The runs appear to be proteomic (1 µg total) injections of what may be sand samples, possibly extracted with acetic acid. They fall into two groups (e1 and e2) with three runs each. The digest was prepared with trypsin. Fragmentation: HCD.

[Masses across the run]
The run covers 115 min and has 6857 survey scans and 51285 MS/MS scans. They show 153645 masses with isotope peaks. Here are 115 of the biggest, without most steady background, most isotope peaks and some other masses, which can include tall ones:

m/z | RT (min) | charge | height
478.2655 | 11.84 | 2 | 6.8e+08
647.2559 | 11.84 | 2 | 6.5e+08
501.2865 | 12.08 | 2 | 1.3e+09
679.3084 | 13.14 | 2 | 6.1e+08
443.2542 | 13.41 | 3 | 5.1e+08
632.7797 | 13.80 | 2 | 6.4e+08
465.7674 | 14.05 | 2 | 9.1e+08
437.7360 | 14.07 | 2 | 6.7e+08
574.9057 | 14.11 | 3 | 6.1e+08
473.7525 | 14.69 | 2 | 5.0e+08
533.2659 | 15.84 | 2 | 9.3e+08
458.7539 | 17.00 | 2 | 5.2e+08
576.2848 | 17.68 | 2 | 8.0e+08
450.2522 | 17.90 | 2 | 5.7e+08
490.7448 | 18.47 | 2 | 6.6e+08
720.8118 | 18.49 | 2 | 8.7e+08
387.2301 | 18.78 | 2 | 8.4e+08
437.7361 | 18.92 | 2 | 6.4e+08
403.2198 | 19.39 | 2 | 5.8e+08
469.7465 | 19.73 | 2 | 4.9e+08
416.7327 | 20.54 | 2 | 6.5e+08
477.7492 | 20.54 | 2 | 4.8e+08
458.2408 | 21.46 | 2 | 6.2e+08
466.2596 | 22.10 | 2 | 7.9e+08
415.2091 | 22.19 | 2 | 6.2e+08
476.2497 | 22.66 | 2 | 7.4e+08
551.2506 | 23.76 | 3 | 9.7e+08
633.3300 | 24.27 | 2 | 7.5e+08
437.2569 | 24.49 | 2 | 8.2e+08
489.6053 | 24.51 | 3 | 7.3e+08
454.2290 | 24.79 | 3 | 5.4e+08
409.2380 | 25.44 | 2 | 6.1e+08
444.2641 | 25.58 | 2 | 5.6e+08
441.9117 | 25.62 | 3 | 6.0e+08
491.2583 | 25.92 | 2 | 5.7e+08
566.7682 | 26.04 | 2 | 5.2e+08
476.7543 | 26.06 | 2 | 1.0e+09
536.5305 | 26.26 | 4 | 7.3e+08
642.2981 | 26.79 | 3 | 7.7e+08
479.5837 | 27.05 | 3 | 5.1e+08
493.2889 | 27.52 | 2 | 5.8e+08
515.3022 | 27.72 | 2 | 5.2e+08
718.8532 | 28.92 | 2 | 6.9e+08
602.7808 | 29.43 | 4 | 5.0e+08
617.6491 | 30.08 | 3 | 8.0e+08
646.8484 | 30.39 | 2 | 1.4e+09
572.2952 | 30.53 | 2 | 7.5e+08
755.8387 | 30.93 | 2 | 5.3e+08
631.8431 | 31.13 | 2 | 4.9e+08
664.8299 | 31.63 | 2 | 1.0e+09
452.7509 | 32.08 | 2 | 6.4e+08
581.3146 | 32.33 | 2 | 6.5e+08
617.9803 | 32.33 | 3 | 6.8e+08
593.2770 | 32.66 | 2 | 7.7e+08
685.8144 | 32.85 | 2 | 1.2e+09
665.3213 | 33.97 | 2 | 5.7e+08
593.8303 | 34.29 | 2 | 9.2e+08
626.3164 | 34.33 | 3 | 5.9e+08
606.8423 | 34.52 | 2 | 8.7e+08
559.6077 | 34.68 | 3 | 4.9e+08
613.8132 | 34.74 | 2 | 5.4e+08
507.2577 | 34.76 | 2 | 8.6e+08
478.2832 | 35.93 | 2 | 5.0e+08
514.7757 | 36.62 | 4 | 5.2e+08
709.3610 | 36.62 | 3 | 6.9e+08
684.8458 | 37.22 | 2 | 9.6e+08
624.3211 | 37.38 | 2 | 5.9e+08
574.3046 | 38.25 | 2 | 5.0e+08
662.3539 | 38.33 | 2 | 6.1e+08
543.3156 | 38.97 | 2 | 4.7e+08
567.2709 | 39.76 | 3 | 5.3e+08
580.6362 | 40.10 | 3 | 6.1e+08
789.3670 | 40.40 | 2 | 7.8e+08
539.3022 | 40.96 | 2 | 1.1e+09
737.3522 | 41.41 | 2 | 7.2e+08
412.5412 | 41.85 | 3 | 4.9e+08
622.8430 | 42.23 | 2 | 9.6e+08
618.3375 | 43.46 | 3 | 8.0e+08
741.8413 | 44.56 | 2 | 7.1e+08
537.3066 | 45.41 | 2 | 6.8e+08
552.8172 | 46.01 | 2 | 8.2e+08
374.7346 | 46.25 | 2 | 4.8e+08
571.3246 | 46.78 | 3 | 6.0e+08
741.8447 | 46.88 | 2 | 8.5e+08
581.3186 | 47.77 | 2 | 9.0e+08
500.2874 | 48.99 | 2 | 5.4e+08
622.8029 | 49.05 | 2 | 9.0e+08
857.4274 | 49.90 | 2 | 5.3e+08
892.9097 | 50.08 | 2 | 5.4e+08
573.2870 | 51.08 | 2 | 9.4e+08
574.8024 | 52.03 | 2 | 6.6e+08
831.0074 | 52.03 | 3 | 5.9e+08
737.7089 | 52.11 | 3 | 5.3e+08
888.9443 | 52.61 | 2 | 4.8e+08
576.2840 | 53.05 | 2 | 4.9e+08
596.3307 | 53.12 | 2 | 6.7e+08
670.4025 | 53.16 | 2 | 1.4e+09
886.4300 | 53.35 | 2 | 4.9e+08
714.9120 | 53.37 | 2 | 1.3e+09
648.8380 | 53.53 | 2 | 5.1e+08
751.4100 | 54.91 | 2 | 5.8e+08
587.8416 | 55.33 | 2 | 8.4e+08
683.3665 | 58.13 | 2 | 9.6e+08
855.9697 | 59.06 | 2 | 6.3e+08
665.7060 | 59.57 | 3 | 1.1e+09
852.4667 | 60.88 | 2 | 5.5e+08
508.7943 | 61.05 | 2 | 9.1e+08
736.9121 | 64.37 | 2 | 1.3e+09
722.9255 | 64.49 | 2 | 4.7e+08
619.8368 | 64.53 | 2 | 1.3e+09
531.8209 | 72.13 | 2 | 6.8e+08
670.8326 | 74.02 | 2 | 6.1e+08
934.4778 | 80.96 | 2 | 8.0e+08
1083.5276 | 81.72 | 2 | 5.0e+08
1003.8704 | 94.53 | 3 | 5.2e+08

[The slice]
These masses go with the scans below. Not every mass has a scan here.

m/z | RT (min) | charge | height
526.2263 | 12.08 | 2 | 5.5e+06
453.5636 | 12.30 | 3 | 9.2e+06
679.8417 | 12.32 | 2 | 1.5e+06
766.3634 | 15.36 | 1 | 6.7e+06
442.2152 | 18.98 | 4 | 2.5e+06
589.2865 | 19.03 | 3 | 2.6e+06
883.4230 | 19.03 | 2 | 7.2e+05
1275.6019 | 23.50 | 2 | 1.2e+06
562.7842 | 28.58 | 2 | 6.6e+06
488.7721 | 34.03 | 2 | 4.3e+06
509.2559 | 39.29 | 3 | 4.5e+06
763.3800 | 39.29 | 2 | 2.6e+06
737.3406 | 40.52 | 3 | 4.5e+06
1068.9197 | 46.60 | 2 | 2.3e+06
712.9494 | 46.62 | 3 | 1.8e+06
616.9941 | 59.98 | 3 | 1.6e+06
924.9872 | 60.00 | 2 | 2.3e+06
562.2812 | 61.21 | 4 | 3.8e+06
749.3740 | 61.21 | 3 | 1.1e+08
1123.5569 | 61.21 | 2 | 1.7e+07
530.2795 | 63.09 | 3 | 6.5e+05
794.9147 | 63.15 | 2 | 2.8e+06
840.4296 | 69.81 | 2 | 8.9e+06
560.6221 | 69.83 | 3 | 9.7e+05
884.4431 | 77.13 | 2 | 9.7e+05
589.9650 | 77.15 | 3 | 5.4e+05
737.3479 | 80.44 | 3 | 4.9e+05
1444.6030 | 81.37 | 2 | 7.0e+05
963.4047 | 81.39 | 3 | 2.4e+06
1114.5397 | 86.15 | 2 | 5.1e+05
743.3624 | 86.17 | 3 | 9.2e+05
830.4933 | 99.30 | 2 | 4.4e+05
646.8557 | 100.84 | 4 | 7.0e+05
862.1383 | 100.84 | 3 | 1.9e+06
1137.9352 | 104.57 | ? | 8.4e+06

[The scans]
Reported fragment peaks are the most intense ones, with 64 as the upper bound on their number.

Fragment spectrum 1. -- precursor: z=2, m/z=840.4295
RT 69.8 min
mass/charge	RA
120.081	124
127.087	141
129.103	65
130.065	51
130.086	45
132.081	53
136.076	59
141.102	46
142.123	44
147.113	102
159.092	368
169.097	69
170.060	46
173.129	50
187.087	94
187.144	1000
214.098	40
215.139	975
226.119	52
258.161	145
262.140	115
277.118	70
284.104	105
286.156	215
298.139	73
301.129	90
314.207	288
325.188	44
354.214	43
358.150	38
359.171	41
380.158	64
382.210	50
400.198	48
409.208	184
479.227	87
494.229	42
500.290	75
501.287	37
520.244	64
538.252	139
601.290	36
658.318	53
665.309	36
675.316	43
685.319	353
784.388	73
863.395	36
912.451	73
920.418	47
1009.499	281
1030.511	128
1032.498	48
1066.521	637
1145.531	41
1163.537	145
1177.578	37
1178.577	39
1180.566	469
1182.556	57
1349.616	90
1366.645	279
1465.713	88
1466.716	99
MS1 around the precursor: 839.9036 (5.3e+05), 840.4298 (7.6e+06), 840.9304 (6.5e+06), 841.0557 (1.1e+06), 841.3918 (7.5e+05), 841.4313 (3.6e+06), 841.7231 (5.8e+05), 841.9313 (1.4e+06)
Call: TIVWNGPAGVFEFDK
Match confidence: 0.99
Peak labels:
m/z 120.081: Imm-F
m/z 129.103: y1-18
m/z 130.086: y1-17
m/z 141.102: internal-PA-28
m/z 147.113: y1
m/z 159.092: Imm-W
m/z 169.097: internal-PA
m/z 187.144: a2
m/z 215.139: b2
m/z 226.119: internal-GPA
m/z 258.161: internal-VW-28
m/z 262.140: y2
m/z 277.118: internal-FE
m/z 286.156: internal-VW
m/z 301.129: internal-WN
m/z 314.207: b3
m/z 325.188: internal-PAGV
m/z 358.150: internal-WNG
m/z 400.198: internal-VWN
m/z 409.208: y3
m/z 500.290: b4
m/z 520.244: y4-18
m/z 538.252: y4
m/z 675.316: y12-17^2
m/z 685.319: y5
m/z 784.388: y6
m/z 912.451: y8
m/z 1009.499: y9
m/z 1066.521: y10
m/z 1163.537: y11-17
m/z 1180.566: y11
m/z 1349.616: y12-17
m/z 1366.645: y12
m/z 1465.713: y13
m/z 1466.716: y13 iso1

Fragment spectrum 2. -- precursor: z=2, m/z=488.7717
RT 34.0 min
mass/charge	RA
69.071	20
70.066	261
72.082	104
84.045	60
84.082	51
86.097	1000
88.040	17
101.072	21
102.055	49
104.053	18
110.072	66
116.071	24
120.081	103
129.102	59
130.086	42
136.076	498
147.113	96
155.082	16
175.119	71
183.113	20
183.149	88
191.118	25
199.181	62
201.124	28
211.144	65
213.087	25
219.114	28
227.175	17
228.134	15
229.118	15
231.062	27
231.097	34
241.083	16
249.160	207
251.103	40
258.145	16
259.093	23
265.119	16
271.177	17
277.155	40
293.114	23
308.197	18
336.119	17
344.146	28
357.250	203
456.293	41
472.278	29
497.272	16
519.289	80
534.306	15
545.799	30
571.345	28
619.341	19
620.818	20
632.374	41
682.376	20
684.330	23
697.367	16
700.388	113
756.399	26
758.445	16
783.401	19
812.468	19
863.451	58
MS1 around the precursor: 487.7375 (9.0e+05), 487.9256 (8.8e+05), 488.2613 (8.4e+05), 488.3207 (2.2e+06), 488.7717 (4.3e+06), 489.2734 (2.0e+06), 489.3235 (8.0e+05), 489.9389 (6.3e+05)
Call: LYEVDPIK
Match confidence: 0.99
Peak labels:
m/z 70.066: Imm-P
m/z 72.082: Imm-V
m/z 84.045: Imm-E-18
m/z 84.082: Imm-K-17
m/z 86.097: Imm-L/I
m/z 88.040: Imm-D
m/z 102.055: Imm-E
m/z 129.102: y1-18
m/z 130.086: y1-17
m/z 136.076: Imm-Y
m/z 147.113: y1
m/z 183.149: internal-PI-28
m/z 201.124: internal-EV-28
m/z 211.144: internal-PI
m/z 213.087: internal-DP
m/z 229.118: internal-EV
m/z 249.160: a2
m/z 265.119: internal-YE-28
m/z 277.155: b2
m/z 293.114: internal-YE
m/z 344.146: internal-EVD
m/z 357.250: y3
m/z 472.278: y4
m/z 571.345: y5
m/z 682.376: y6-18
m/z 700.388: y6
m/z 863.451: y7

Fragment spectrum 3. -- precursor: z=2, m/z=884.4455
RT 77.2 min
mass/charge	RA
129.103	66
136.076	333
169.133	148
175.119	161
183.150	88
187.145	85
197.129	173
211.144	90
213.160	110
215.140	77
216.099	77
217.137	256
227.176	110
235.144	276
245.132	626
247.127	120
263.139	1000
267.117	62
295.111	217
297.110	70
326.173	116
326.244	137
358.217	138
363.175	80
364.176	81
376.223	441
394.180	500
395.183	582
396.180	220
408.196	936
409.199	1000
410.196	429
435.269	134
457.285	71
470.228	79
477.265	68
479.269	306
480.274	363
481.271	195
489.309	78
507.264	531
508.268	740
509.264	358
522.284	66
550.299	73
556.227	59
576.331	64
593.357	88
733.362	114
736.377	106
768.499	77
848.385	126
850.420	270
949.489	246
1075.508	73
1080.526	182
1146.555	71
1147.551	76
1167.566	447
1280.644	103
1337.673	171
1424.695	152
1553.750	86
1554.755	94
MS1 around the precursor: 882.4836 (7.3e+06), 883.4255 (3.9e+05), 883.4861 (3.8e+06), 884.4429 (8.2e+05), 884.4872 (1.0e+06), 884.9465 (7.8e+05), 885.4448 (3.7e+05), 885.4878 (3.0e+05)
Call: LTESGLSMVNWDLFR
Match confidence: 0.99
Peak labels:
m/z 175.119: y1
m/z 187.145: a2
m/z 197.129: b2-18
m/z 215.140: b2
m/z 326.173: b3-18
m/z 435.269: y3
m/z 470.228: b5-18
m/z 550.299: y4
m/z 736.377: y5
m/z 850.420: y6
m/z 949.489: y7
m/z 1080.526: y8
m/z 1167.566: y9
m/z 1280.644: y10
m/z 1337.673: y11
m/z 1424.695: y12
m/z 1553.750: y13
m/z 1554.755: y13 iso1

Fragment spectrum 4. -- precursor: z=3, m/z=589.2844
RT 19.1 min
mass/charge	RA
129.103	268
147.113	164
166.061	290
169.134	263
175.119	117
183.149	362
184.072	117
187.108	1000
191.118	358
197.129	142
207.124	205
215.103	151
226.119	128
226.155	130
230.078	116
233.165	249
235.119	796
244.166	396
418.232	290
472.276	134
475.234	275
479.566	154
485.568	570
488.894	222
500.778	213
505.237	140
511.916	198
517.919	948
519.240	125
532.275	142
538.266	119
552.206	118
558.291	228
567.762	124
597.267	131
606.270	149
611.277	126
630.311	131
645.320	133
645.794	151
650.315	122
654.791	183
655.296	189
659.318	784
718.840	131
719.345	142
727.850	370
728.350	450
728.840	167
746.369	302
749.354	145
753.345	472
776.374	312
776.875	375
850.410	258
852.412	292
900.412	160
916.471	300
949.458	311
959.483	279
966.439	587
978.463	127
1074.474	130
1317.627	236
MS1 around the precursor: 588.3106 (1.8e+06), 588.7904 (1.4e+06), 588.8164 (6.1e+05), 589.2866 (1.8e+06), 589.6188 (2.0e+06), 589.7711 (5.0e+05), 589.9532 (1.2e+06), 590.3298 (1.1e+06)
Call: DVPHSDDITRPDSSPK
Match confidence: 0.99
Peak labels:
m/z 129.103: y1-18
m/z 147.113: y1
m/z 187.108: a2
m/z 215.103: b2
m/z 226.155: y2-18
m/z 244.166: y2
m/z 418.232: y4
m/z 485.568: y13^3
m/z 500.778: y9^2
m/z 517.919: y14^3
m/z 552.206: internal-PHSDD
m/z 558.291: y10^2
m/z 630.311: y6
m/z 650.315: y12-18^2
m/z 659.318: y12^2
m/z 718.840: y13-18^2
m/z 719.345: y13-18^2 iso1
m/z 727.850: y13^2
m/z 728.350: y13^2 iso1
m/z 776.374: y14^2
m/z 776.875: y14^2 iso1
m/z 1317.627: y12

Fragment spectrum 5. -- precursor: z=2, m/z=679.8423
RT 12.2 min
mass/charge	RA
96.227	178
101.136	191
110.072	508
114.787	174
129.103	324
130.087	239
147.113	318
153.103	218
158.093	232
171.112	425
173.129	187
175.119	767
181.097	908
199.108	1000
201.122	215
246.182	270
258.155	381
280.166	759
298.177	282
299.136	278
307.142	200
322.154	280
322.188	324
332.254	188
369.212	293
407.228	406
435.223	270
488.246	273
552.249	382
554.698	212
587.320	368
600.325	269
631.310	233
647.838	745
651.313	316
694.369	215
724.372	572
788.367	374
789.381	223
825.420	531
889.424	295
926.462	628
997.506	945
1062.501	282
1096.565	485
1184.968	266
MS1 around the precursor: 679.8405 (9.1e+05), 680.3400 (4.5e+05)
Call: PTVATTHVTEM[+15.9949]R
Match confidence: 0.99
Peak labels:
m/z 110.072: Imm-H
m/z 158.093: y1-17
m/z 171.112: a2
m/z 173.129: internal-TV-28
m/z 175.119: y1
m/z 181.097: b2-18
m/z 199.108: b2
m/z 201.122: internal-TV
m/z 258.155: y2-64
m/z 280.166: b3-18
m/z 298.177: b3
m/z 322.154: y2
m/z 369.212: b4
m/z 488.246: y4-64
m/z 552.249: y4
m/z 631.310: y11^2
m/z 647.838: precursor-64^2
m/z 651.313: y5
m/z 724.372: y6-64
m/z 788.367: y6
m/z 825.420: y7-64
m/z 889.424: y7
m/z 997.506: y9-64

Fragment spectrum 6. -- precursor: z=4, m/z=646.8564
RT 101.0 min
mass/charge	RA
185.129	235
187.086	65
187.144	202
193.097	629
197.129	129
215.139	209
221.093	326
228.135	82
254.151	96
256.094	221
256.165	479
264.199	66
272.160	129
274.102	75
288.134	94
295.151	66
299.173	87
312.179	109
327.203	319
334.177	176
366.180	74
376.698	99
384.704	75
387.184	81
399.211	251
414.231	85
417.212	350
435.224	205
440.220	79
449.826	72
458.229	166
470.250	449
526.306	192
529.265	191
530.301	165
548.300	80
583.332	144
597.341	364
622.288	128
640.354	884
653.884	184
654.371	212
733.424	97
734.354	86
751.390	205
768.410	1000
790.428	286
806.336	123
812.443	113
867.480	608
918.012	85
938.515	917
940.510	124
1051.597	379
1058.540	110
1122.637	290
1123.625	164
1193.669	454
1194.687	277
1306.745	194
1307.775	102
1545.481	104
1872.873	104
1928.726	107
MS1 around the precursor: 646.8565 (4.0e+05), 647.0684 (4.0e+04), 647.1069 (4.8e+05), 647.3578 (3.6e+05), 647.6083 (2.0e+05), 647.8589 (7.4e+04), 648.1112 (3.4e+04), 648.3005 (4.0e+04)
Call: GYITLWTGIDSAIAALAVQGIASHR
Match confidence: 0.99
Peak labels:
m/z 185.129: internal-AI
m/z 187.144: internal-IT-28
m/z 193.097: a2
m/z 197.129: internal-IT-18
m/z 215.139: internal-IT
m/z 221.093: b2
m/z 228.135: internal-VQ
m/z 254.151: internal-TGI-18
m/z 256.094: internal-DSA-18
m/z 256.165: internal-AIA
m/z 272.160: internal-TGI
m/z 274.102: internal-DSA
m/z 288.134: internal-WT
m/z 295.151: y2-17
m/z 299.173: internal-AVQ
m/z 312.179: y2
m/z 327.203: internal-AIAA
m/z 334.177: b3
m/z 384.704: y7^2
m/z 387.184: internal-TGID
m/z 399.211: y3
m/z 417.212: b4-18
m/z 435.224: b4
m/z 470.250: y4
m/z 526.306: y10^2
m/z 530.301: b5-18
m/z 548.300: b5
m/z 583.332: y5
m/z 597.341: y12^2
m/z 640.354: y6
m/z 653.884: y13^2
m/z 751.390: y7-17
m/z 768.410: y7
m/z 790.428: y16^2
m/z 867.480: y8
m/z 938.515: y9
m/z 1051.597: y10
m/z 1122.637: y11
m/z 1193.669: y12
m/z 1306.745: y13

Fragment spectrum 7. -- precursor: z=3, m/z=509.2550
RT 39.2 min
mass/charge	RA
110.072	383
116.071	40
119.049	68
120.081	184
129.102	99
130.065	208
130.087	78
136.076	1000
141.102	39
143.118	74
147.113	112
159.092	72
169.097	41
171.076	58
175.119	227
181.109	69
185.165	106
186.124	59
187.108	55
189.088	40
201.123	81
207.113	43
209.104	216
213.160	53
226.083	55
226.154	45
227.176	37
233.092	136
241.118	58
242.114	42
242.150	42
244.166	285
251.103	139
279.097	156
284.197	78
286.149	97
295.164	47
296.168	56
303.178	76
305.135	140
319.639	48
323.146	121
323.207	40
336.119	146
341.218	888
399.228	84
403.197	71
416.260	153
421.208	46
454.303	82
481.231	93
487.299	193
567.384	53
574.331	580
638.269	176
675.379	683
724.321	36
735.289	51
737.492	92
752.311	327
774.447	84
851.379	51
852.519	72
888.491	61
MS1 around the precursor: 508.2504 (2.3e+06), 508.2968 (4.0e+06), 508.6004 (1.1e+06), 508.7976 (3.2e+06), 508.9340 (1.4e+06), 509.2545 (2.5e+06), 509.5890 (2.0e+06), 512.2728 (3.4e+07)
Call: HANWENVTSALQR
Match confidence: 0.99
Peak labels:
m/z 110.072: Imm-H
m/z 159.092: Imm-W
m/z 171.076: internal-TS-18
m/z 175.119: y1
m/z 181.109: a2
m/z 189.088: internal-TS
m/z 201.123: internal-VT
m/z 209.104: b2
m/z 242.150: internal-LQ
m/z 286.149: y2-17
m/z 303.178: y2
m/z 305.135: b3-18
m/z 319.639: b5^2
m/z 323.146: b3
m/z 416.260: y3
m/z 487.299: y4
m/z 574.331: y5
m/z 638.269: b5
m/z 675.379: y6
m/z 724.321: a6
m/z 735.289: b6-17
m/z 752.311: b6
m/z 774.447: y7
m/z 851.379: b7
m/z 888.491: y8

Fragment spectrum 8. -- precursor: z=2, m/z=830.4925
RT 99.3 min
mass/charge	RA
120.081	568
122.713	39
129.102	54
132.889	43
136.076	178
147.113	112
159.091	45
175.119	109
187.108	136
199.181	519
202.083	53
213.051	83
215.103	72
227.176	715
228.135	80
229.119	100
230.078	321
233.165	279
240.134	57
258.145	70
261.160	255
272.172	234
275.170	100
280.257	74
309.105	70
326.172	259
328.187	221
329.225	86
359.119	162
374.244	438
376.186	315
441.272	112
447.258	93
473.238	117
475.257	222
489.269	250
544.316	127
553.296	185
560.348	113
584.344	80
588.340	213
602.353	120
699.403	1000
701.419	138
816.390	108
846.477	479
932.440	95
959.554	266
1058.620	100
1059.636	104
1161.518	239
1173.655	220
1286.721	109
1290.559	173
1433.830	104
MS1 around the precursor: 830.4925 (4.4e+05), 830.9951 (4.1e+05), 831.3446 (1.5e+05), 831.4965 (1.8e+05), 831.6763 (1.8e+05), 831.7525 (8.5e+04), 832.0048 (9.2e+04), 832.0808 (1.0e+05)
Call: ILFLDVLFPLDVQK
Match confidence: 0.99
Peak labels:
m/z 120.081: Imm-F
m/z 129.102: y1-18
m/z 147.113: y1
m/z 187.108: internal-DV-28
m/z 199.181: a2
m/z 215.103: internal-DV
m/z 227.176: b2
m/z 228.135: internal-VQ
m/z 229.119: internal-LD
m/z 233.165: internal-LF-28
m/z 258.145: y2-17
m/z 261.160: internal-LF
m/z 275.170: y2
m/z 326.172: internal-PLD
m/z 328.187: internal-LDV
m/z 374.244: b3
m/z 376.186: internal-FLD
m/z 441.272: internal-LDVL
m/z 473.238: internal-FPLD
m/z 475.257: internal-FLDV
m/z 489.269: y4
m/z 553.296: internal-PLDVQ
m/z 584.344: b5-18
m/z 602.353: b5
m/z 699.403: y6
m/z 701.419: b6
m/z 846.477: y7
m/z 959.554: y8
m/z 1058.620: b9
m/z 1173.655: y10
m/z 1286.721: b11
m/z 1433.830: y12

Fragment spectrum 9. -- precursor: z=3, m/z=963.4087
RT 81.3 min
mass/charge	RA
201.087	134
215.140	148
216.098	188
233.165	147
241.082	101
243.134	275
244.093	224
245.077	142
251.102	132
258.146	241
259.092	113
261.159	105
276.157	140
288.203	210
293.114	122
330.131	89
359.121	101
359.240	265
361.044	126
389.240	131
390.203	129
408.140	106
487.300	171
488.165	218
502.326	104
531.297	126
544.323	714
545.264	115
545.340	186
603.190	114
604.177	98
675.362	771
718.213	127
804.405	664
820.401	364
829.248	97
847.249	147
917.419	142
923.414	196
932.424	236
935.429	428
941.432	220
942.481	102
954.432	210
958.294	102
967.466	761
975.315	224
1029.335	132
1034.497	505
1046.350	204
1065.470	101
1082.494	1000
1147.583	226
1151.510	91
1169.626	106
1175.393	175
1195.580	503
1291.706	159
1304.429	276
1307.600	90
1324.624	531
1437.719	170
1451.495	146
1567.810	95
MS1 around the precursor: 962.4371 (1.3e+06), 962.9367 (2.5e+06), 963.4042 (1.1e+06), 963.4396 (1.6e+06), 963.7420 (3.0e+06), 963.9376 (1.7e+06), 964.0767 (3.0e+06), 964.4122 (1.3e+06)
Call: NEDEDDEQAEEFLELDYEMGQAIR
Match confidence: 0.99
Peak labels:
m/z 201.087: internal-AE
m/z 215.140: internal-LE-28
m/z 216.098: a2
m/z 233.165: internal-FL-28
m/z 241.082: internal-EE-18
m/z 243.134: internal-LE
m/z 244.093: b2
m/z 245.077: internal-ED
m/z 259.092: internal-EE
m/z 261.159: internal-FL
m/z 288.203: y2
m/z 293.114: internal-YE
m/z 330.131: internal-AEE
m/z 359.121: b3
m/z 359.240: y3
m/z 390.203: internal-EFL
m/z 408.140: internal-DYE
m/z 487.300: y4
m/z 488.165: b4
m/z 544.323: y5
m/z 603.190: b5
m/z 675.362: y6
m/z 718.213: b6
m/z 804.405: y7
m/z 829.248: b7-18
m/z 958.294: b8-17
m/z 967.466: y8
m/z 975.315: b8
m/z 1029.335: b9-17
m/z 1046.350: b9
m/z 1065.470: y9-17
m/z 1082.494: y9
m/z 1175.393: b10
m/z 1195.580: y10
m/z 1304.429: b11
m/z 1307.600: y11-17
m/z 1324.624: y11
m/z 1437.719: y12
m/z 1451.495: b12

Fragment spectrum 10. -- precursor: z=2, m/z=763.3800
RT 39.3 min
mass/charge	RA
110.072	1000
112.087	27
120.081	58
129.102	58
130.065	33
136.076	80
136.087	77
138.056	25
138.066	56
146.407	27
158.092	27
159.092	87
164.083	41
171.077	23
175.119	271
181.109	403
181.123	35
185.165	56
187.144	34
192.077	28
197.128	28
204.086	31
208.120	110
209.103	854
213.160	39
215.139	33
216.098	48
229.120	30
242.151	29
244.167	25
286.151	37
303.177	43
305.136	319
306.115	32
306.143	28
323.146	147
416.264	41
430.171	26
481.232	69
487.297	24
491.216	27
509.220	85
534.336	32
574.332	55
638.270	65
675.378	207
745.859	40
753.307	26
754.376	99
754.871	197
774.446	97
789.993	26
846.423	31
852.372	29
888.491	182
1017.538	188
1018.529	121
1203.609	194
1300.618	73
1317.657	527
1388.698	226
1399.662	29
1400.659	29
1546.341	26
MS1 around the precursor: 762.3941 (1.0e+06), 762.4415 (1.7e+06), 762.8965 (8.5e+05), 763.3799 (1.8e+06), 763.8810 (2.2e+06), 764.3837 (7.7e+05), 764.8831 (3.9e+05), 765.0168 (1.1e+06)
Same neutral mass as scan 7, at another charge and at about the same time. The peaks in common include that scan's y1, y2, y3, y4, y5, y6, y7 and y8.
Call: HANWENVTSALQR
Match confidence: 0.99
Peak labels:
m/z 110.072: Imm-H
m/z 112.087: Imm-R-17
m/z 158.092: y1-17
m/z 159.092: Imm-W
m/z 175.119: y1
m/z 181.109: a2
m/z 209.103: b2
m/z 242.151: internal-LQ
m/z 286.151: y2-17
m/z 303.177: y2
m/z 305.136: b3-18
m/z 323.146: b3
m/z 416.264: y3
m/z 430.171: internal-NWE
m/z 481.232: a4
m/z 487.297: y4
m/z 491.216: b4-18
m/z 509.220: b4
m/z 574.332: y5
m/z 638.270: b5
m/z 675.378: y6
m/z 754.376: precursor-18^2
m/z 754.871: precursor-17^2
m/z 774.446: y7
m/z 888.491: y8
m/z 1017.538: y9
m/z 1203.609: y10
m/z 1300.618: y11-17
m/z 1317.657: y11
m/z 1388.698: y12

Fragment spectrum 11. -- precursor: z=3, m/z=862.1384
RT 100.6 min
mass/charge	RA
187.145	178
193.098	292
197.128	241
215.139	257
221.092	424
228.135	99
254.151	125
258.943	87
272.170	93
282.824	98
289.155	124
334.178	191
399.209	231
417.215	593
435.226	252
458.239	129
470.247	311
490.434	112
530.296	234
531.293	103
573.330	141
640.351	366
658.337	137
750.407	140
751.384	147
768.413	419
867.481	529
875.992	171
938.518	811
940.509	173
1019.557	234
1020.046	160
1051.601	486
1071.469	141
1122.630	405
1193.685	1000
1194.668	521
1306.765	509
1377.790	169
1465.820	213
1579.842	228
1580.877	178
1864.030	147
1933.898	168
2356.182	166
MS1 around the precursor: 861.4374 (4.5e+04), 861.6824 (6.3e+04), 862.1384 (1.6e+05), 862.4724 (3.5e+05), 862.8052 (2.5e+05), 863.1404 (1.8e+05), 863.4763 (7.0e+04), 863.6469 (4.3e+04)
The same neutral mass as scan 6, at another charge and at about the same time. Shared peaks include scan 6's y6, y7, y8, y9, y10, y11, y12 and y13.
Call: GYITLWTGIDSAIAALAVQGIASHR
Match confidence: 0.99
Peak labels:
m/z 187.145: internal-IT-28
m/z 193.098: a2
m/z 197.128: internal-IT-18
m/z 215.139: internal-IT
m/z 221.092: b2
m/z 228.135: internal-VQ
m/z 334.178: b3
m/z 399.209: y3
m/z 417.215: b4-18
m/z 435.226: b4
m/z 458.239: internal-LWTG
m/z 470.247: y4
m/z 530.296: b5-18
m/z 640.351: y6
m/z 750.407: y7-18
m/z 751.384: y7-17
m/z 768.413: y7
m/z 867.481: y8
m/z 938.518: y9
m/z 1051.601: y10
m/z 1122.630: y11
m/z 1193.685: y12
m/z 1306.765: y13
m/z 1377.790: y14
m/z 1579.842: y16

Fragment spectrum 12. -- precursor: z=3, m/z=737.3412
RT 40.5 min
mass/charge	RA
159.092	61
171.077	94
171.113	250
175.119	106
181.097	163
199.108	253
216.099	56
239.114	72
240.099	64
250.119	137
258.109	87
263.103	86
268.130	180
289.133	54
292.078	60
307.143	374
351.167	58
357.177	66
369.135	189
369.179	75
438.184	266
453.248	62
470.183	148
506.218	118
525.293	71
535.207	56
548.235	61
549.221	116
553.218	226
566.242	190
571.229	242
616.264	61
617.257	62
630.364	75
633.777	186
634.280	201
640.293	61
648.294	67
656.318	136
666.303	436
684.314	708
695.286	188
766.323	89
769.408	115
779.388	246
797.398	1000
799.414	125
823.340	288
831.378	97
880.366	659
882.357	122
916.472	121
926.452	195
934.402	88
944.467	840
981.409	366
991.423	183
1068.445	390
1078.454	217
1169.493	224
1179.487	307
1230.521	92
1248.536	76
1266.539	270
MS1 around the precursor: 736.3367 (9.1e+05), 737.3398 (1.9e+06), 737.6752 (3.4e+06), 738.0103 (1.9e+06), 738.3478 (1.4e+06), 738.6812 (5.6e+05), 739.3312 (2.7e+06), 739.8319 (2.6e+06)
Call: C[+57.0215]AHTTLLFPTSTGGAEQMC[+57.0215]K
Match confidence: 0.99
Peak labels:
m/z 171.113: internal-PT-28
m/z 181.097: internal-PT-18
m/z 199.108: internal-PT
m/z 216.099: internal-TGG
m/z 239.114: internal-HT
m/z 240.099: internal-EQ-18
m/z 258.109: internal-EQ
m/z 289.133: y2-18
m/z 292.078: internal-MC[+57.0215]
m/z 307.143: y2
m/z 369.135: b3
m/z 438.184: y3
m/z 453.248: internal-HTTL
m/z 470.183: b4
m/z 548.235: y4-18
m/z 549.221: y4-17
m/z 553.218: b5-18
m/z 566.242: y4
m/z 571.229: b5
m/z 633.777: y12^2
m/z 634.280: y12^2 iso1
m/z 656.318: a6
m/z 666.303: b6-18
m/z 684.314: b6
m/z 695.286: y5
m/z 766.323: y6
m/z 769.408: a7
m/z 779.388: b7-18
m/z 797.398: b7
m/z 823.340: y7
m/z 880.366: y8
m/z 916.472: a8
m/z 926.452: b8-18
m/z 944.467: b8
m/z 981.409: y9
m/z 1068.445: y10
m/z 1169.493: y11
m/z 1248.536: y12-18
m/z 1266.539: y12

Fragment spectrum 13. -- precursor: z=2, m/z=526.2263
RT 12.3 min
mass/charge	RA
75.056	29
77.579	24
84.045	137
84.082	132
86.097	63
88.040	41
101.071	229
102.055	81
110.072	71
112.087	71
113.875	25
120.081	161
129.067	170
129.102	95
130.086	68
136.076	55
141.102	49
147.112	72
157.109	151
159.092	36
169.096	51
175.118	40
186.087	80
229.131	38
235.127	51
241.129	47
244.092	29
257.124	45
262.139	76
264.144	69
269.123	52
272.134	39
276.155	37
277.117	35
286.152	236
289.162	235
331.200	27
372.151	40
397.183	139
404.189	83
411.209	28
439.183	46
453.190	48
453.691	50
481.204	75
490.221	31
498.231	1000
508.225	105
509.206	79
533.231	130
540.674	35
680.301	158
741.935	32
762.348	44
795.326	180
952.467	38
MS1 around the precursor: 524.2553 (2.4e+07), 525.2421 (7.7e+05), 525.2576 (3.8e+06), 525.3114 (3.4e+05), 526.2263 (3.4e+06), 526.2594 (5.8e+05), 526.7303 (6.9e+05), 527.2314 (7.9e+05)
Call: AGQDFEDNR
Match confidence: 0.99
Peak labels:
m/z 84.045: Imm-E-18
m/z 88.040: Imm-D
m/z 101.071: a2
m/z 102.055: Imm-E
m/z 112.087: Imm-R-17
m/z 120.081: Imm-F
m/z 129.067: b2
m/z 157.109: y1-18
m/z 175.118: y1
m/z 229.131: a3
m/z 257.124: b3
m/z 272.134: y2-17
m/z 289.162: y2
m/z 372.151: b4
m/z 404.189: y3
m/z 453.190: y7-18^2
m/z 453.691: y7-18^2 iso1
m/z 533.231: y4
m/z 680.301: y5
m/z 795.326: y6

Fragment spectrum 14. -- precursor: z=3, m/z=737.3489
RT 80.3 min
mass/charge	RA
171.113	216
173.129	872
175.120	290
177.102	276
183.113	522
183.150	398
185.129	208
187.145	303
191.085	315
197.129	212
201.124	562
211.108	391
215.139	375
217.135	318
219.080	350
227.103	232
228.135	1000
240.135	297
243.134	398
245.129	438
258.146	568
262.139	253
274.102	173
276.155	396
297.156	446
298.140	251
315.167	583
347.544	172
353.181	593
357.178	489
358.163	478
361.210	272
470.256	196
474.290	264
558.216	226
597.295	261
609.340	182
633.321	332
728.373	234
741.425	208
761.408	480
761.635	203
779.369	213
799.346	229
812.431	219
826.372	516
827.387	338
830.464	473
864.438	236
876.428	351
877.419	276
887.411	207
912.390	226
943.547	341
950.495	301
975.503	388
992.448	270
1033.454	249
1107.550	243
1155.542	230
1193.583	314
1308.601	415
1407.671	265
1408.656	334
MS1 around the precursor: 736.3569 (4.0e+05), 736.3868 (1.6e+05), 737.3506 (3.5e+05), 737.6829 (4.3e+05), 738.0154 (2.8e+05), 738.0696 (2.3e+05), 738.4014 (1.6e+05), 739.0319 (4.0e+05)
Call: LNSMIEDVDSMVDKLEDEK
Match confidence: 0.99
Peak labels:
m/z 211.108: b2-17
m/z 228.135: b2
m/z 258.146: y2-18
m/z 276.155: y2
m/z 297.156: b3-18
m/z 298.140: b3-17
m/z 315.167: b3
m/z 358.163: internal-IED
m/z 597.295: y10^2
m/z 633.321: y5
m/z 761.408: y6
m/z 826.372: y14^2
m/z 876.428: y7
m/z 975.503: y8
m/z 1193.583: y10
m/z 1308.601: y11
m/z 1407.671: y12

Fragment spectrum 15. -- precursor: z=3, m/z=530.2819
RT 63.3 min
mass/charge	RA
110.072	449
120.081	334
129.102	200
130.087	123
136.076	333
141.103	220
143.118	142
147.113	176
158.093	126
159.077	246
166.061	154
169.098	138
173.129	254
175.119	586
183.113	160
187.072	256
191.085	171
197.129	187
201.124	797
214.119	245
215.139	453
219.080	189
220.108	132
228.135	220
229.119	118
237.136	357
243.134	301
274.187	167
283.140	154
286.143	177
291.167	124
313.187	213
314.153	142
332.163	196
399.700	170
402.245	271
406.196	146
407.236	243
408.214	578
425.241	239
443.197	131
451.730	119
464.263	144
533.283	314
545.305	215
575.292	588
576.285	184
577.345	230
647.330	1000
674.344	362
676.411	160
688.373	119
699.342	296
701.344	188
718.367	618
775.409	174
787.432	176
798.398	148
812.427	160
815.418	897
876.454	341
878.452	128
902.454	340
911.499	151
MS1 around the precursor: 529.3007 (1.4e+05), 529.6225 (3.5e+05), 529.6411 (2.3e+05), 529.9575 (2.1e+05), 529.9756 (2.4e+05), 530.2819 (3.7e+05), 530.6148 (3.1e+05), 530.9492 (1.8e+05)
Call: ELLSMLSPANMQVR
Match confidence: 0.90
Peak labels:
m/z 158.093: y1-17
m/z 175.119: y1
m/z 215.139: a2
m/z 243.134: b2
m/z 274.187: y2
m/z 283.140: internal-PAN
m/z 314.153: internal-LSM-18
m/z 332.163: internal-LSM
m/z 399.700: y7-17^2
m/z 402.245: y3
m/z 408.214: y7^2
m/z 425.241: b4-18
m/z 451.730: y8^2
m/z 533.283: y4
m/z 647.330: y5
m/z 701.344: y6-17
m/z 718.367: y6
m/z 798.398: y7-17
m/z 815.418: y7
m/z 902.454: y8

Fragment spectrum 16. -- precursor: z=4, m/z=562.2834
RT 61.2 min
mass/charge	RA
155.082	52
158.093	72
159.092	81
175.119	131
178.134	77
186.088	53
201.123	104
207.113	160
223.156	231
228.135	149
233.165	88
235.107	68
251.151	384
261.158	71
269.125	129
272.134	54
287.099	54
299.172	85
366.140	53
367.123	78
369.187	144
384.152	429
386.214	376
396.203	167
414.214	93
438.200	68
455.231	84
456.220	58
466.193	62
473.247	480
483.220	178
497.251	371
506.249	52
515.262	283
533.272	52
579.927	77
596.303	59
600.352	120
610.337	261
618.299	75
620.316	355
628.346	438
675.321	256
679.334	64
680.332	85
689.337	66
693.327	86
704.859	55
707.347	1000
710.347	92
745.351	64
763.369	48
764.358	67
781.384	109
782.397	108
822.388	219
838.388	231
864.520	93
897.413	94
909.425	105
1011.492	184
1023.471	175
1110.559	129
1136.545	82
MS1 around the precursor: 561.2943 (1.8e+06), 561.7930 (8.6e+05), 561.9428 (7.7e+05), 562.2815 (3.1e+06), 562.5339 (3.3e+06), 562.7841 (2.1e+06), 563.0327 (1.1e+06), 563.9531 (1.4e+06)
Call: HLYTLPGNDVINAMSFSPNR
Match confidence: 0.99
Peak labels:
m/z 155.082: internal-PG
m/z 158.093: y1-17
m/z 175.119: y1
m/z 186.088: internal-NA
m/z 207.113: internal-SF-28
m/z 223.156: a2
m/z 228.135: internal-IN
m/z 235.107: internal-SF
m/z 251.151: b2
m/z 269.125: internal-PGN
m/z 272.134: y2-17
m/z 287.099: internal-GND
m/z 299.172: internal-INA
m/z 369.187: y3-17
m/z 384.152: internal-PGND
m/z 386.214: y3
m/z 396.203: b3-18
m/z 414.214: b3
m/z 456.220: y4-17
m/z 473.247: y4
m/z 483.220: internal-PGNDV
m/z 497.251: b4-18
m/z 506.249: b9^2
m/z 515.262: b4
m/z 596.303: internal-PGNDVI
m/z 600.352: a5
m/z 610.337: b5-18
m/z 620.316: y5
m/z 628.346: b5
m/z 689.337: y6-18
m/z 704.859: b13^2
m/z 707.347: y6
m/z 838.388: y7
m/z 909.425: y8
m/z 1011.492: b9
m/z 1023.471: y9
m/z 1110.559: b10
m/z 1136.545: y10

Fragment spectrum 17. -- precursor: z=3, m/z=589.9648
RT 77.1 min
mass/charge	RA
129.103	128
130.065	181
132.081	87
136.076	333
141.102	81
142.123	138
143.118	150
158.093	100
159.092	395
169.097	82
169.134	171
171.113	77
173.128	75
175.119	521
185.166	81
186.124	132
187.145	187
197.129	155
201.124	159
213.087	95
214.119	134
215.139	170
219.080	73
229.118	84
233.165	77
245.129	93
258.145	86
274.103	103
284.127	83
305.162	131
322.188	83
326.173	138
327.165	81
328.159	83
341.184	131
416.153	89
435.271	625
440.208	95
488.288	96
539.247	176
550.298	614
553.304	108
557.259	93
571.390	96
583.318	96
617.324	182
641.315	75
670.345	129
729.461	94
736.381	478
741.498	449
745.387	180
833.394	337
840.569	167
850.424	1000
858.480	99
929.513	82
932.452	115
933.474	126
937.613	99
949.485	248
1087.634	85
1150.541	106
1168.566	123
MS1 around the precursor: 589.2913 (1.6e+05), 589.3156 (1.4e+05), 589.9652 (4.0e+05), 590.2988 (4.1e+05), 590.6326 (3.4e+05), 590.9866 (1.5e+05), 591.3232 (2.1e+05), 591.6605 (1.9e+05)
Same neutral mass as scan 3, in a different charge state and at about the same time. Shared peaks include that scan's b2, y1, y3, y4, y5, y6 and y7.
Call: LTESGLSMVNWDLFR
Match confidence: 0.99
Peak labels:
m/z 143.118: internal-GL-28
m/z 158.093: y1-17
m/z 159.092: Imm-W
m/z 171.113: internal-GL
m/z 173.128: internal-LS-28
m/z 175.119: y1
m/z 186.124: internal-VN-28
m/z 187.145: a2
m/z 197.129: b2-18
m/z 201.124: internal-LS
m/z 214.119: internal-VN
m/z 215.139: b2
m/z 219.080: internal-SM
m/z 229.118: internal-DL
m/z 258.145: internal-SGL
m/z 274.103: internal-ESG
m/z 305.162: y2-17
m/z 322.188: y2
m/z 326.173: b3-18
m/z 435.271: y3
m/z 550.298: y4
m/z 583.318: b6-18
m/z 670.345: b7-18
m/z 736.381: y5
m/z 833.394: y6-17
m/z 850.424: y6
m/z 932.452: y7-17
m/z 949.485: y7
m/z 1150.541: y9-17

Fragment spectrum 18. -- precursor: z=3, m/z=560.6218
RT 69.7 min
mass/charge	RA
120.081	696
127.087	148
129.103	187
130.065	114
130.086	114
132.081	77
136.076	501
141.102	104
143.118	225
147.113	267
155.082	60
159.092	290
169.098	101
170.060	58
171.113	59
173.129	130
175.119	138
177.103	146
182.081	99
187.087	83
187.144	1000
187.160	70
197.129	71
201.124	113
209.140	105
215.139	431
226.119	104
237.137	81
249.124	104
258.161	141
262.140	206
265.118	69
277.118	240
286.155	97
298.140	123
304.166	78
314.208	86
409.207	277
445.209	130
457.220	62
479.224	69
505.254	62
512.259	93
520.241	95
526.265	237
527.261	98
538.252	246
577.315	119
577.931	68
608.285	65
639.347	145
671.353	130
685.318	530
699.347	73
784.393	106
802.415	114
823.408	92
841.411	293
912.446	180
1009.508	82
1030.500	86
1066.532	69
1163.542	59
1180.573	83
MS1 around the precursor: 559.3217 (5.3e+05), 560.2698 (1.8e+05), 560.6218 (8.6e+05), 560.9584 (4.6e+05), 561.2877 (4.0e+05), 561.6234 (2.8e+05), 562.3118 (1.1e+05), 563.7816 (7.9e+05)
The same neutral mass as scan 1, in a different charge state and at about the same time. Recurring here: scan 1's y3, y4, y5, y6, y8, y9, y10 and y11.
Call: TIVWNGPAGVFEFDK
Match confidence: 0.99
Peak labels:
m/z 120.081: Imm-F
m/z 127.087: internal-GP-28
m/z 129.103: y1-18
m/z 130.086: y1-17
m/z 141.102: internal-PA-28
m/z 147.113: y1
m/z 155.082: internal-GP
m/z 159.092: Imm-W
m/z 169.098: internal-PA
m/z 187.144: a2
m/z 197.129: b2-18
m/z 215.139: b2
m/z 226.119: internal-GPA
m/z 249.124: internal-FE-28
m/z 258.161: internal-VW-28
m/z 262.140: y2
m/z 277.118: internal-FE
m/z 286.155: internal-VW
m/z 304.166: internal-GVF
m/z 314.208: b3
m/z 409.207: y3
m/z 457.220: internal-VWNG
m/z 505.254: y9^2
m/z 520.241: y4-18
m/z 538.252: y4
m/z 671.353: b6
m/z 685.318: y5
m/z 784.393: y6
m/z 841.411: y7
m/z 912.446: y8
m/z 1009.508: y9
m/z 1066.532: y10
m/z 1163.542: y11-17
m/z 1180.573: y11

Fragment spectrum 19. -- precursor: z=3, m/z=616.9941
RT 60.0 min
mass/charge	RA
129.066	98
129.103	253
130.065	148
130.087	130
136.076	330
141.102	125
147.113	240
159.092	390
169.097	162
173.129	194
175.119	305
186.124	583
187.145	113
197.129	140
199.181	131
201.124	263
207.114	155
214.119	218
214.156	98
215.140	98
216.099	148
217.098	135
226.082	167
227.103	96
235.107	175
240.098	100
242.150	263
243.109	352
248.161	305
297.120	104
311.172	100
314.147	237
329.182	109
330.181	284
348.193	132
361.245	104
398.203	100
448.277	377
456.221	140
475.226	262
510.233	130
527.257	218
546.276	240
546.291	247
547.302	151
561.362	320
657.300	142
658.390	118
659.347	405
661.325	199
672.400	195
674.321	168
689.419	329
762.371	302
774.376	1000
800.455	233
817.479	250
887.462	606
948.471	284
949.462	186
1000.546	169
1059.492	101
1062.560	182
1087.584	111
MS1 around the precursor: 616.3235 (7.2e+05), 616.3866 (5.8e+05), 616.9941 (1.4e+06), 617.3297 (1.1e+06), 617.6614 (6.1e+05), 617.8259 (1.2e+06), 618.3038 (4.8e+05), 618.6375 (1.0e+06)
Call: NVNQAFLNMQQLSLTK
Match confidence: 0.99
Peak labels:
m/z 129.103: y1-18
m/z 130.087: y1-17
m/z 147.113: y1
m/z 186.124: a2
m/z 214.119: b2
m/z 248.161: y2
m/z 311.172: internal-QLS-18
m/z 314.147: internal-NQA
m/z 329.182: internal-QLS
m/z 361.245: y3
m/z 448.277: y4
m/z 456.221: b4
m/z 510.233: b5-17
m/z 527.257: b5
m/z 561.362: y5
m/z 657.300: b6-17
m/z 674.321: b6
m/z 689.419: y6
m/z 800.455: y7-17
m/z 817.479: y7
m/z 1062.560: y9

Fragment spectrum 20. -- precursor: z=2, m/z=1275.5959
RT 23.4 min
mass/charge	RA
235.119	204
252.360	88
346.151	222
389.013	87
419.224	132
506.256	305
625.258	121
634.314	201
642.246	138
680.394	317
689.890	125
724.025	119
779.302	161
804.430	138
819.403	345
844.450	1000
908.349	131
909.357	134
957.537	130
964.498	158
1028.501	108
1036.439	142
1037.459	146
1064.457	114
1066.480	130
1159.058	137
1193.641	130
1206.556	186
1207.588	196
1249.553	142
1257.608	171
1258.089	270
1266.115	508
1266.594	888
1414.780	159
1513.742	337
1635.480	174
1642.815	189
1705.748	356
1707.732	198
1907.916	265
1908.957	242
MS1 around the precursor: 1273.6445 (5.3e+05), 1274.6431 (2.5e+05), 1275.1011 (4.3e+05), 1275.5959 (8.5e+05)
Call: HPEYDHEKPDQSEIPLQSGTNK as its M+1 isotope
Match confidence: 0.90
Peak labels:
m/z 235.119: b2
m/z 346.151: b3-18
m/z 419.224: y4
m/z 506.256: y5
m/z 634.314: y6
m/z 642.246: b5
m/z 779.302: b6
m/z 844.450: y8
m/z 908.349: b7
m/z 909.357: b7 iso1
m/z 957.537: y9
m/z 1036.439: b8
m/z 1206.556: y21^2
m/z 1266.115: precursor-18^2
m/z 1266.594: precursor-17^2
m/z 1513.742: y14
m/z 1705.748: b14
m/z 1907.916: y17

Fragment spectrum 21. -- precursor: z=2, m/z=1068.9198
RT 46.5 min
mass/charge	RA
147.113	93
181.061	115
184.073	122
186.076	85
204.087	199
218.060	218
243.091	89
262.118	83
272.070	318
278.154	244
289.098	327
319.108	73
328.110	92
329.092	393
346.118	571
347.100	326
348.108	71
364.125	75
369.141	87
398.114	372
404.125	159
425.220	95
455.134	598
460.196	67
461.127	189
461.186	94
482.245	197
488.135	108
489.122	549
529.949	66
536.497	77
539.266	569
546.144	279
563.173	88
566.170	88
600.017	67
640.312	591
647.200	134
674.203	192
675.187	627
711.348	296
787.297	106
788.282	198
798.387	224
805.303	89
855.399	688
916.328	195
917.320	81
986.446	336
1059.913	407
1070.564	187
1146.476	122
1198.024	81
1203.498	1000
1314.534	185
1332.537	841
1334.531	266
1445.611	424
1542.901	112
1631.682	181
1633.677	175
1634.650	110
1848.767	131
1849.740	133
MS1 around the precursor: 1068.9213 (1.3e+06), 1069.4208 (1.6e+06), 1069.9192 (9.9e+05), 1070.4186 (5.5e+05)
Call: QC[+57.0215]GC[+57.0215]GEIEGC[+57.0215]MGSATGGFMK
Match confidence: 0.99
Peak labels:
m/z 147.113: y1
m/z 218.060: internal-C[+57.0215]G
m/z 262.118: internal-GGF
m/z 272.070: b2-17
m/z 278.154: y2
m/z 289.098: b2
m/z 328.110: b3-18
m/z 329.092: b3-17
m/z 346.118: b3
m/z 347.100: internal-C[+57.0215]GE
m/z 404.125: internal-GC[+57.0215]GE
m/z 425.220: y3
m/z 482.245: y4
m/z 488.135: b4-18
m/z 489.122: b4-17
m/z 539.266: y5
m/z 546.144: b5-17
m/z 563.173: b5
m/z 640.312: y6
m/z 674.203: b6-18
m/z 675.187: b6-17
m/z 711.348: y7
m/z 787.297: b7-18
m/z 788.282: b7-17
m/z 798.387: y8
m/z 805.303: b7
m/z 855.399: y9
m/z 916.328: b8-18
m/z 917.320: b8-17
m/z 986.446: y10
m/z 1059.913: precursor-18^2
m/z 1146.476: y11
m/z 1203.498: y12
m/z 1314.534: y13-18
m/z 1332.537: y13
m/z 1445.611: y14
m/z 1631.682: y16
m/z 1848.767: y18

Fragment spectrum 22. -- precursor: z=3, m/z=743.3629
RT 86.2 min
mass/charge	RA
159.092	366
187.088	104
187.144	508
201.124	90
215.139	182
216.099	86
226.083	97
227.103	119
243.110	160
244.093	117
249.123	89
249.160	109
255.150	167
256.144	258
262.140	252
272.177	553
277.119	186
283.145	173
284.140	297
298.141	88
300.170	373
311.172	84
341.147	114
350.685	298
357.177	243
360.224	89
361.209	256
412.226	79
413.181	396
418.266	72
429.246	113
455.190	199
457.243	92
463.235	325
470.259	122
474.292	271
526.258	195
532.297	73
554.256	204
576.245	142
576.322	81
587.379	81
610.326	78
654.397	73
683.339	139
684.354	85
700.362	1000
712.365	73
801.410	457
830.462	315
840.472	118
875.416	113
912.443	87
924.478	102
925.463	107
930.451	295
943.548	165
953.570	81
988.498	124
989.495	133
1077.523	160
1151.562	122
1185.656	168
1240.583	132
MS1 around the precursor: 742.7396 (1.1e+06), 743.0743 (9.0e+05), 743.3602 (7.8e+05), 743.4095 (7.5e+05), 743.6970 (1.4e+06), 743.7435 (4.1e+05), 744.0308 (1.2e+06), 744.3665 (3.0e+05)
Call: WIYLPWEYFETPENNVK
Match confidence: 0.99
Peak labels:
m/z 159.092: Imm-W
m/z 272.177: a2
m/z 300.170: b2
m/z 341.147: internal-PEN
m/z 350.685: y6^2
m/z 360.224: y3
m/z 413.181: internal-PWE
m/z 455.190: internal-PENN
m/z 457.243: y4-17
m/z 463.235: b3
m/z 554.256: internal-PENNV
m/z 576.245: internal-PWEY
m/z 576.322: b4
m/z 683.339: y6-17
m/z 700.362: y6
m/z 801.410: y7
m/z 912.443: y8-18
m/z 930.451: y8
m/z 988.498: b7
m/z 989.495: b7 iso1
m/z 1077.523: y9
m/z 1151.562: b8
m/z 1240.583: y10

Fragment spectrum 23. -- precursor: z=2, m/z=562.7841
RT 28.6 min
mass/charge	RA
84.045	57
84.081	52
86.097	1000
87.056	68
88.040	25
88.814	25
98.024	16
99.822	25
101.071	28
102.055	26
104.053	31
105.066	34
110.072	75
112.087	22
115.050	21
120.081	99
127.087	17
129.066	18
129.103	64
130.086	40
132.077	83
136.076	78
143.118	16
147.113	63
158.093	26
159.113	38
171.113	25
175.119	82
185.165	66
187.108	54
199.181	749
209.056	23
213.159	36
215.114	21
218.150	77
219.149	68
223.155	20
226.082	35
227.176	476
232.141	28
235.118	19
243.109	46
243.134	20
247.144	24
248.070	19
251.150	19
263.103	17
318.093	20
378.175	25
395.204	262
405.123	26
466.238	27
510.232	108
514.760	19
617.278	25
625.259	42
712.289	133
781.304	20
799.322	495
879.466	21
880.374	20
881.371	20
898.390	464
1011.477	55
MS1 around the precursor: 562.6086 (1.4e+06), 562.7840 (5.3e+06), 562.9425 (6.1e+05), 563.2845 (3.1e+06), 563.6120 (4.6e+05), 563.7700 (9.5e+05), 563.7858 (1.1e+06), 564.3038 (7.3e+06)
Call: LLVSSDDYGR
Match confidence: 0.99
Peak labels:
m/z 86.097: Imm-L/I
m/z 88.040: Imm-D
m/z 112.087: Imm-R-17
m/z 136.076: Imm-Y
m/z 158.093: y1-17
m/z 159.113: internal-VS-28
m/z 175.119: y1
m/z 185.165: internal-LV-28
m/z 187.108: internal-VS
m/z 199.181: a2
m/z 213.159: internal-LV
m/z 215.114: y2-17
m/z 227.176: b2
m/z 232.141: y2
m/z 318.093: internal-SDD
m/z 378.175: y3-17
m/z 395.204: y3
m/z 405.123: internal-SSDD
m/z 510.232: y4
m/z 625.259: y5
m/z 712.289: y6
m/z 781.304: y7-18
m/z 799.322: y7
m/z 880.374: y8-18
m/z 881.371: y8-17
m/z 898.390: y8
m/z 1011.477: y9

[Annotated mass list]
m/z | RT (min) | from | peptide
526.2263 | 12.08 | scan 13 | AGQDFEDNR
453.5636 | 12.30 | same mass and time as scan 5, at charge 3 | PTVATTHVTEM[+15.9949]R
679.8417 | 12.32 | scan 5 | PTVATTHVTEM[+15.9949]R
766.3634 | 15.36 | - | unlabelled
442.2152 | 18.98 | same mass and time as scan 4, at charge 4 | DVPHSDDITRPDSSPK
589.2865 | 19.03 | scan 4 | DVPHSDDITRPDSSPK
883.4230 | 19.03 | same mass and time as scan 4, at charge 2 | DVPHSDDITRPDSSPK
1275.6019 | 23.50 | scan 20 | HPEYDHEKPDQSEIPLQSGTNK as its M+1 isotope
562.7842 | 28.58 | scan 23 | LLVSSDDYGR
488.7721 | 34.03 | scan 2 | LYEVDPIK
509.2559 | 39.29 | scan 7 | HANWENVTSALQR
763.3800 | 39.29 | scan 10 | HANWENVTSALQR
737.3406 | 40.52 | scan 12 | C[+57.0215]AHTTLLFPTSTGGAEQMC[+57.0215]K
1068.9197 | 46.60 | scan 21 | QC[+57.0215]GC[+57.0215]GEIEGC[+57.0215]MGSATGGFMK
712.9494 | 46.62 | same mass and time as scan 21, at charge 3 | QC[+57.0215]GC[+57.0215]GEIEGC[+57.0215]MGSATGGFMK
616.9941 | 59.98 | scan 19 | NVNQAFLNMQQLSLTK
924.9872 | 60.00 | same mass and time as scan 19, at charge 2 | NVNQAFLNMQQLSLTK
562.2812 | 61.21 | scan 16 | HLYTLPGNDVINAMSFSPNR
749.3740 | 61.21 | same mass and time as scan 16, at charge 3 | HLYTLPGNDVINAMSFSPNR
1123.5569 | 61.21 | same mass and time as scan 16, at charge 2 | HLYTLPGNDVINAMSFSPNR
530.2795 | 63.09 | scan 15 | ELLSMLSPANMQVR
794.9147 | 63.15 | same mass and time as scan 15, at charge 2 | ELLSMLSPANMQVR
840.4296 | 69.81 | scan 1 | TIVWNGPAGVFEFDK
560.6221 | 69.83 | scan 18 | TIVWNGPAGVFEFDK
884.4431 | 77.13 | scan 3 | LTESGLSMVNWDLFR
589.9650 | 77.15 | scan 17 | LTESGLSMVNWDLFR
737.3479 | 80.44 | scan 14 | LNSMIEDVDSMVDKLEDEK
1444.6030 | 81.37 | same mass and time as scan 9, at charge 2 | NEDEDDEQAEEFLELDYEMGQAIR
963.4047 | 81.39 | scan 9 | NEDEDDEQAEEFLELDYEMGQAIR
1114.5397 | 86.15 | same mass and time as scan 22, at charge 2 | WIYLPWEYFETPENNVK
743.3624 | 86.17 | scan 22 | WIYLPWEYFETPENNVK
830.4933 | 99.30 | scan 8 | ILFLDVLFPLDVQK
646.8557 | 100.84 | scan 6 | GYITLWTGIDSAIAALAVQGIASHR
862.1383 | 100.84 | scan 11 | GYITLWTGIDSAIAALAVQGIASHR
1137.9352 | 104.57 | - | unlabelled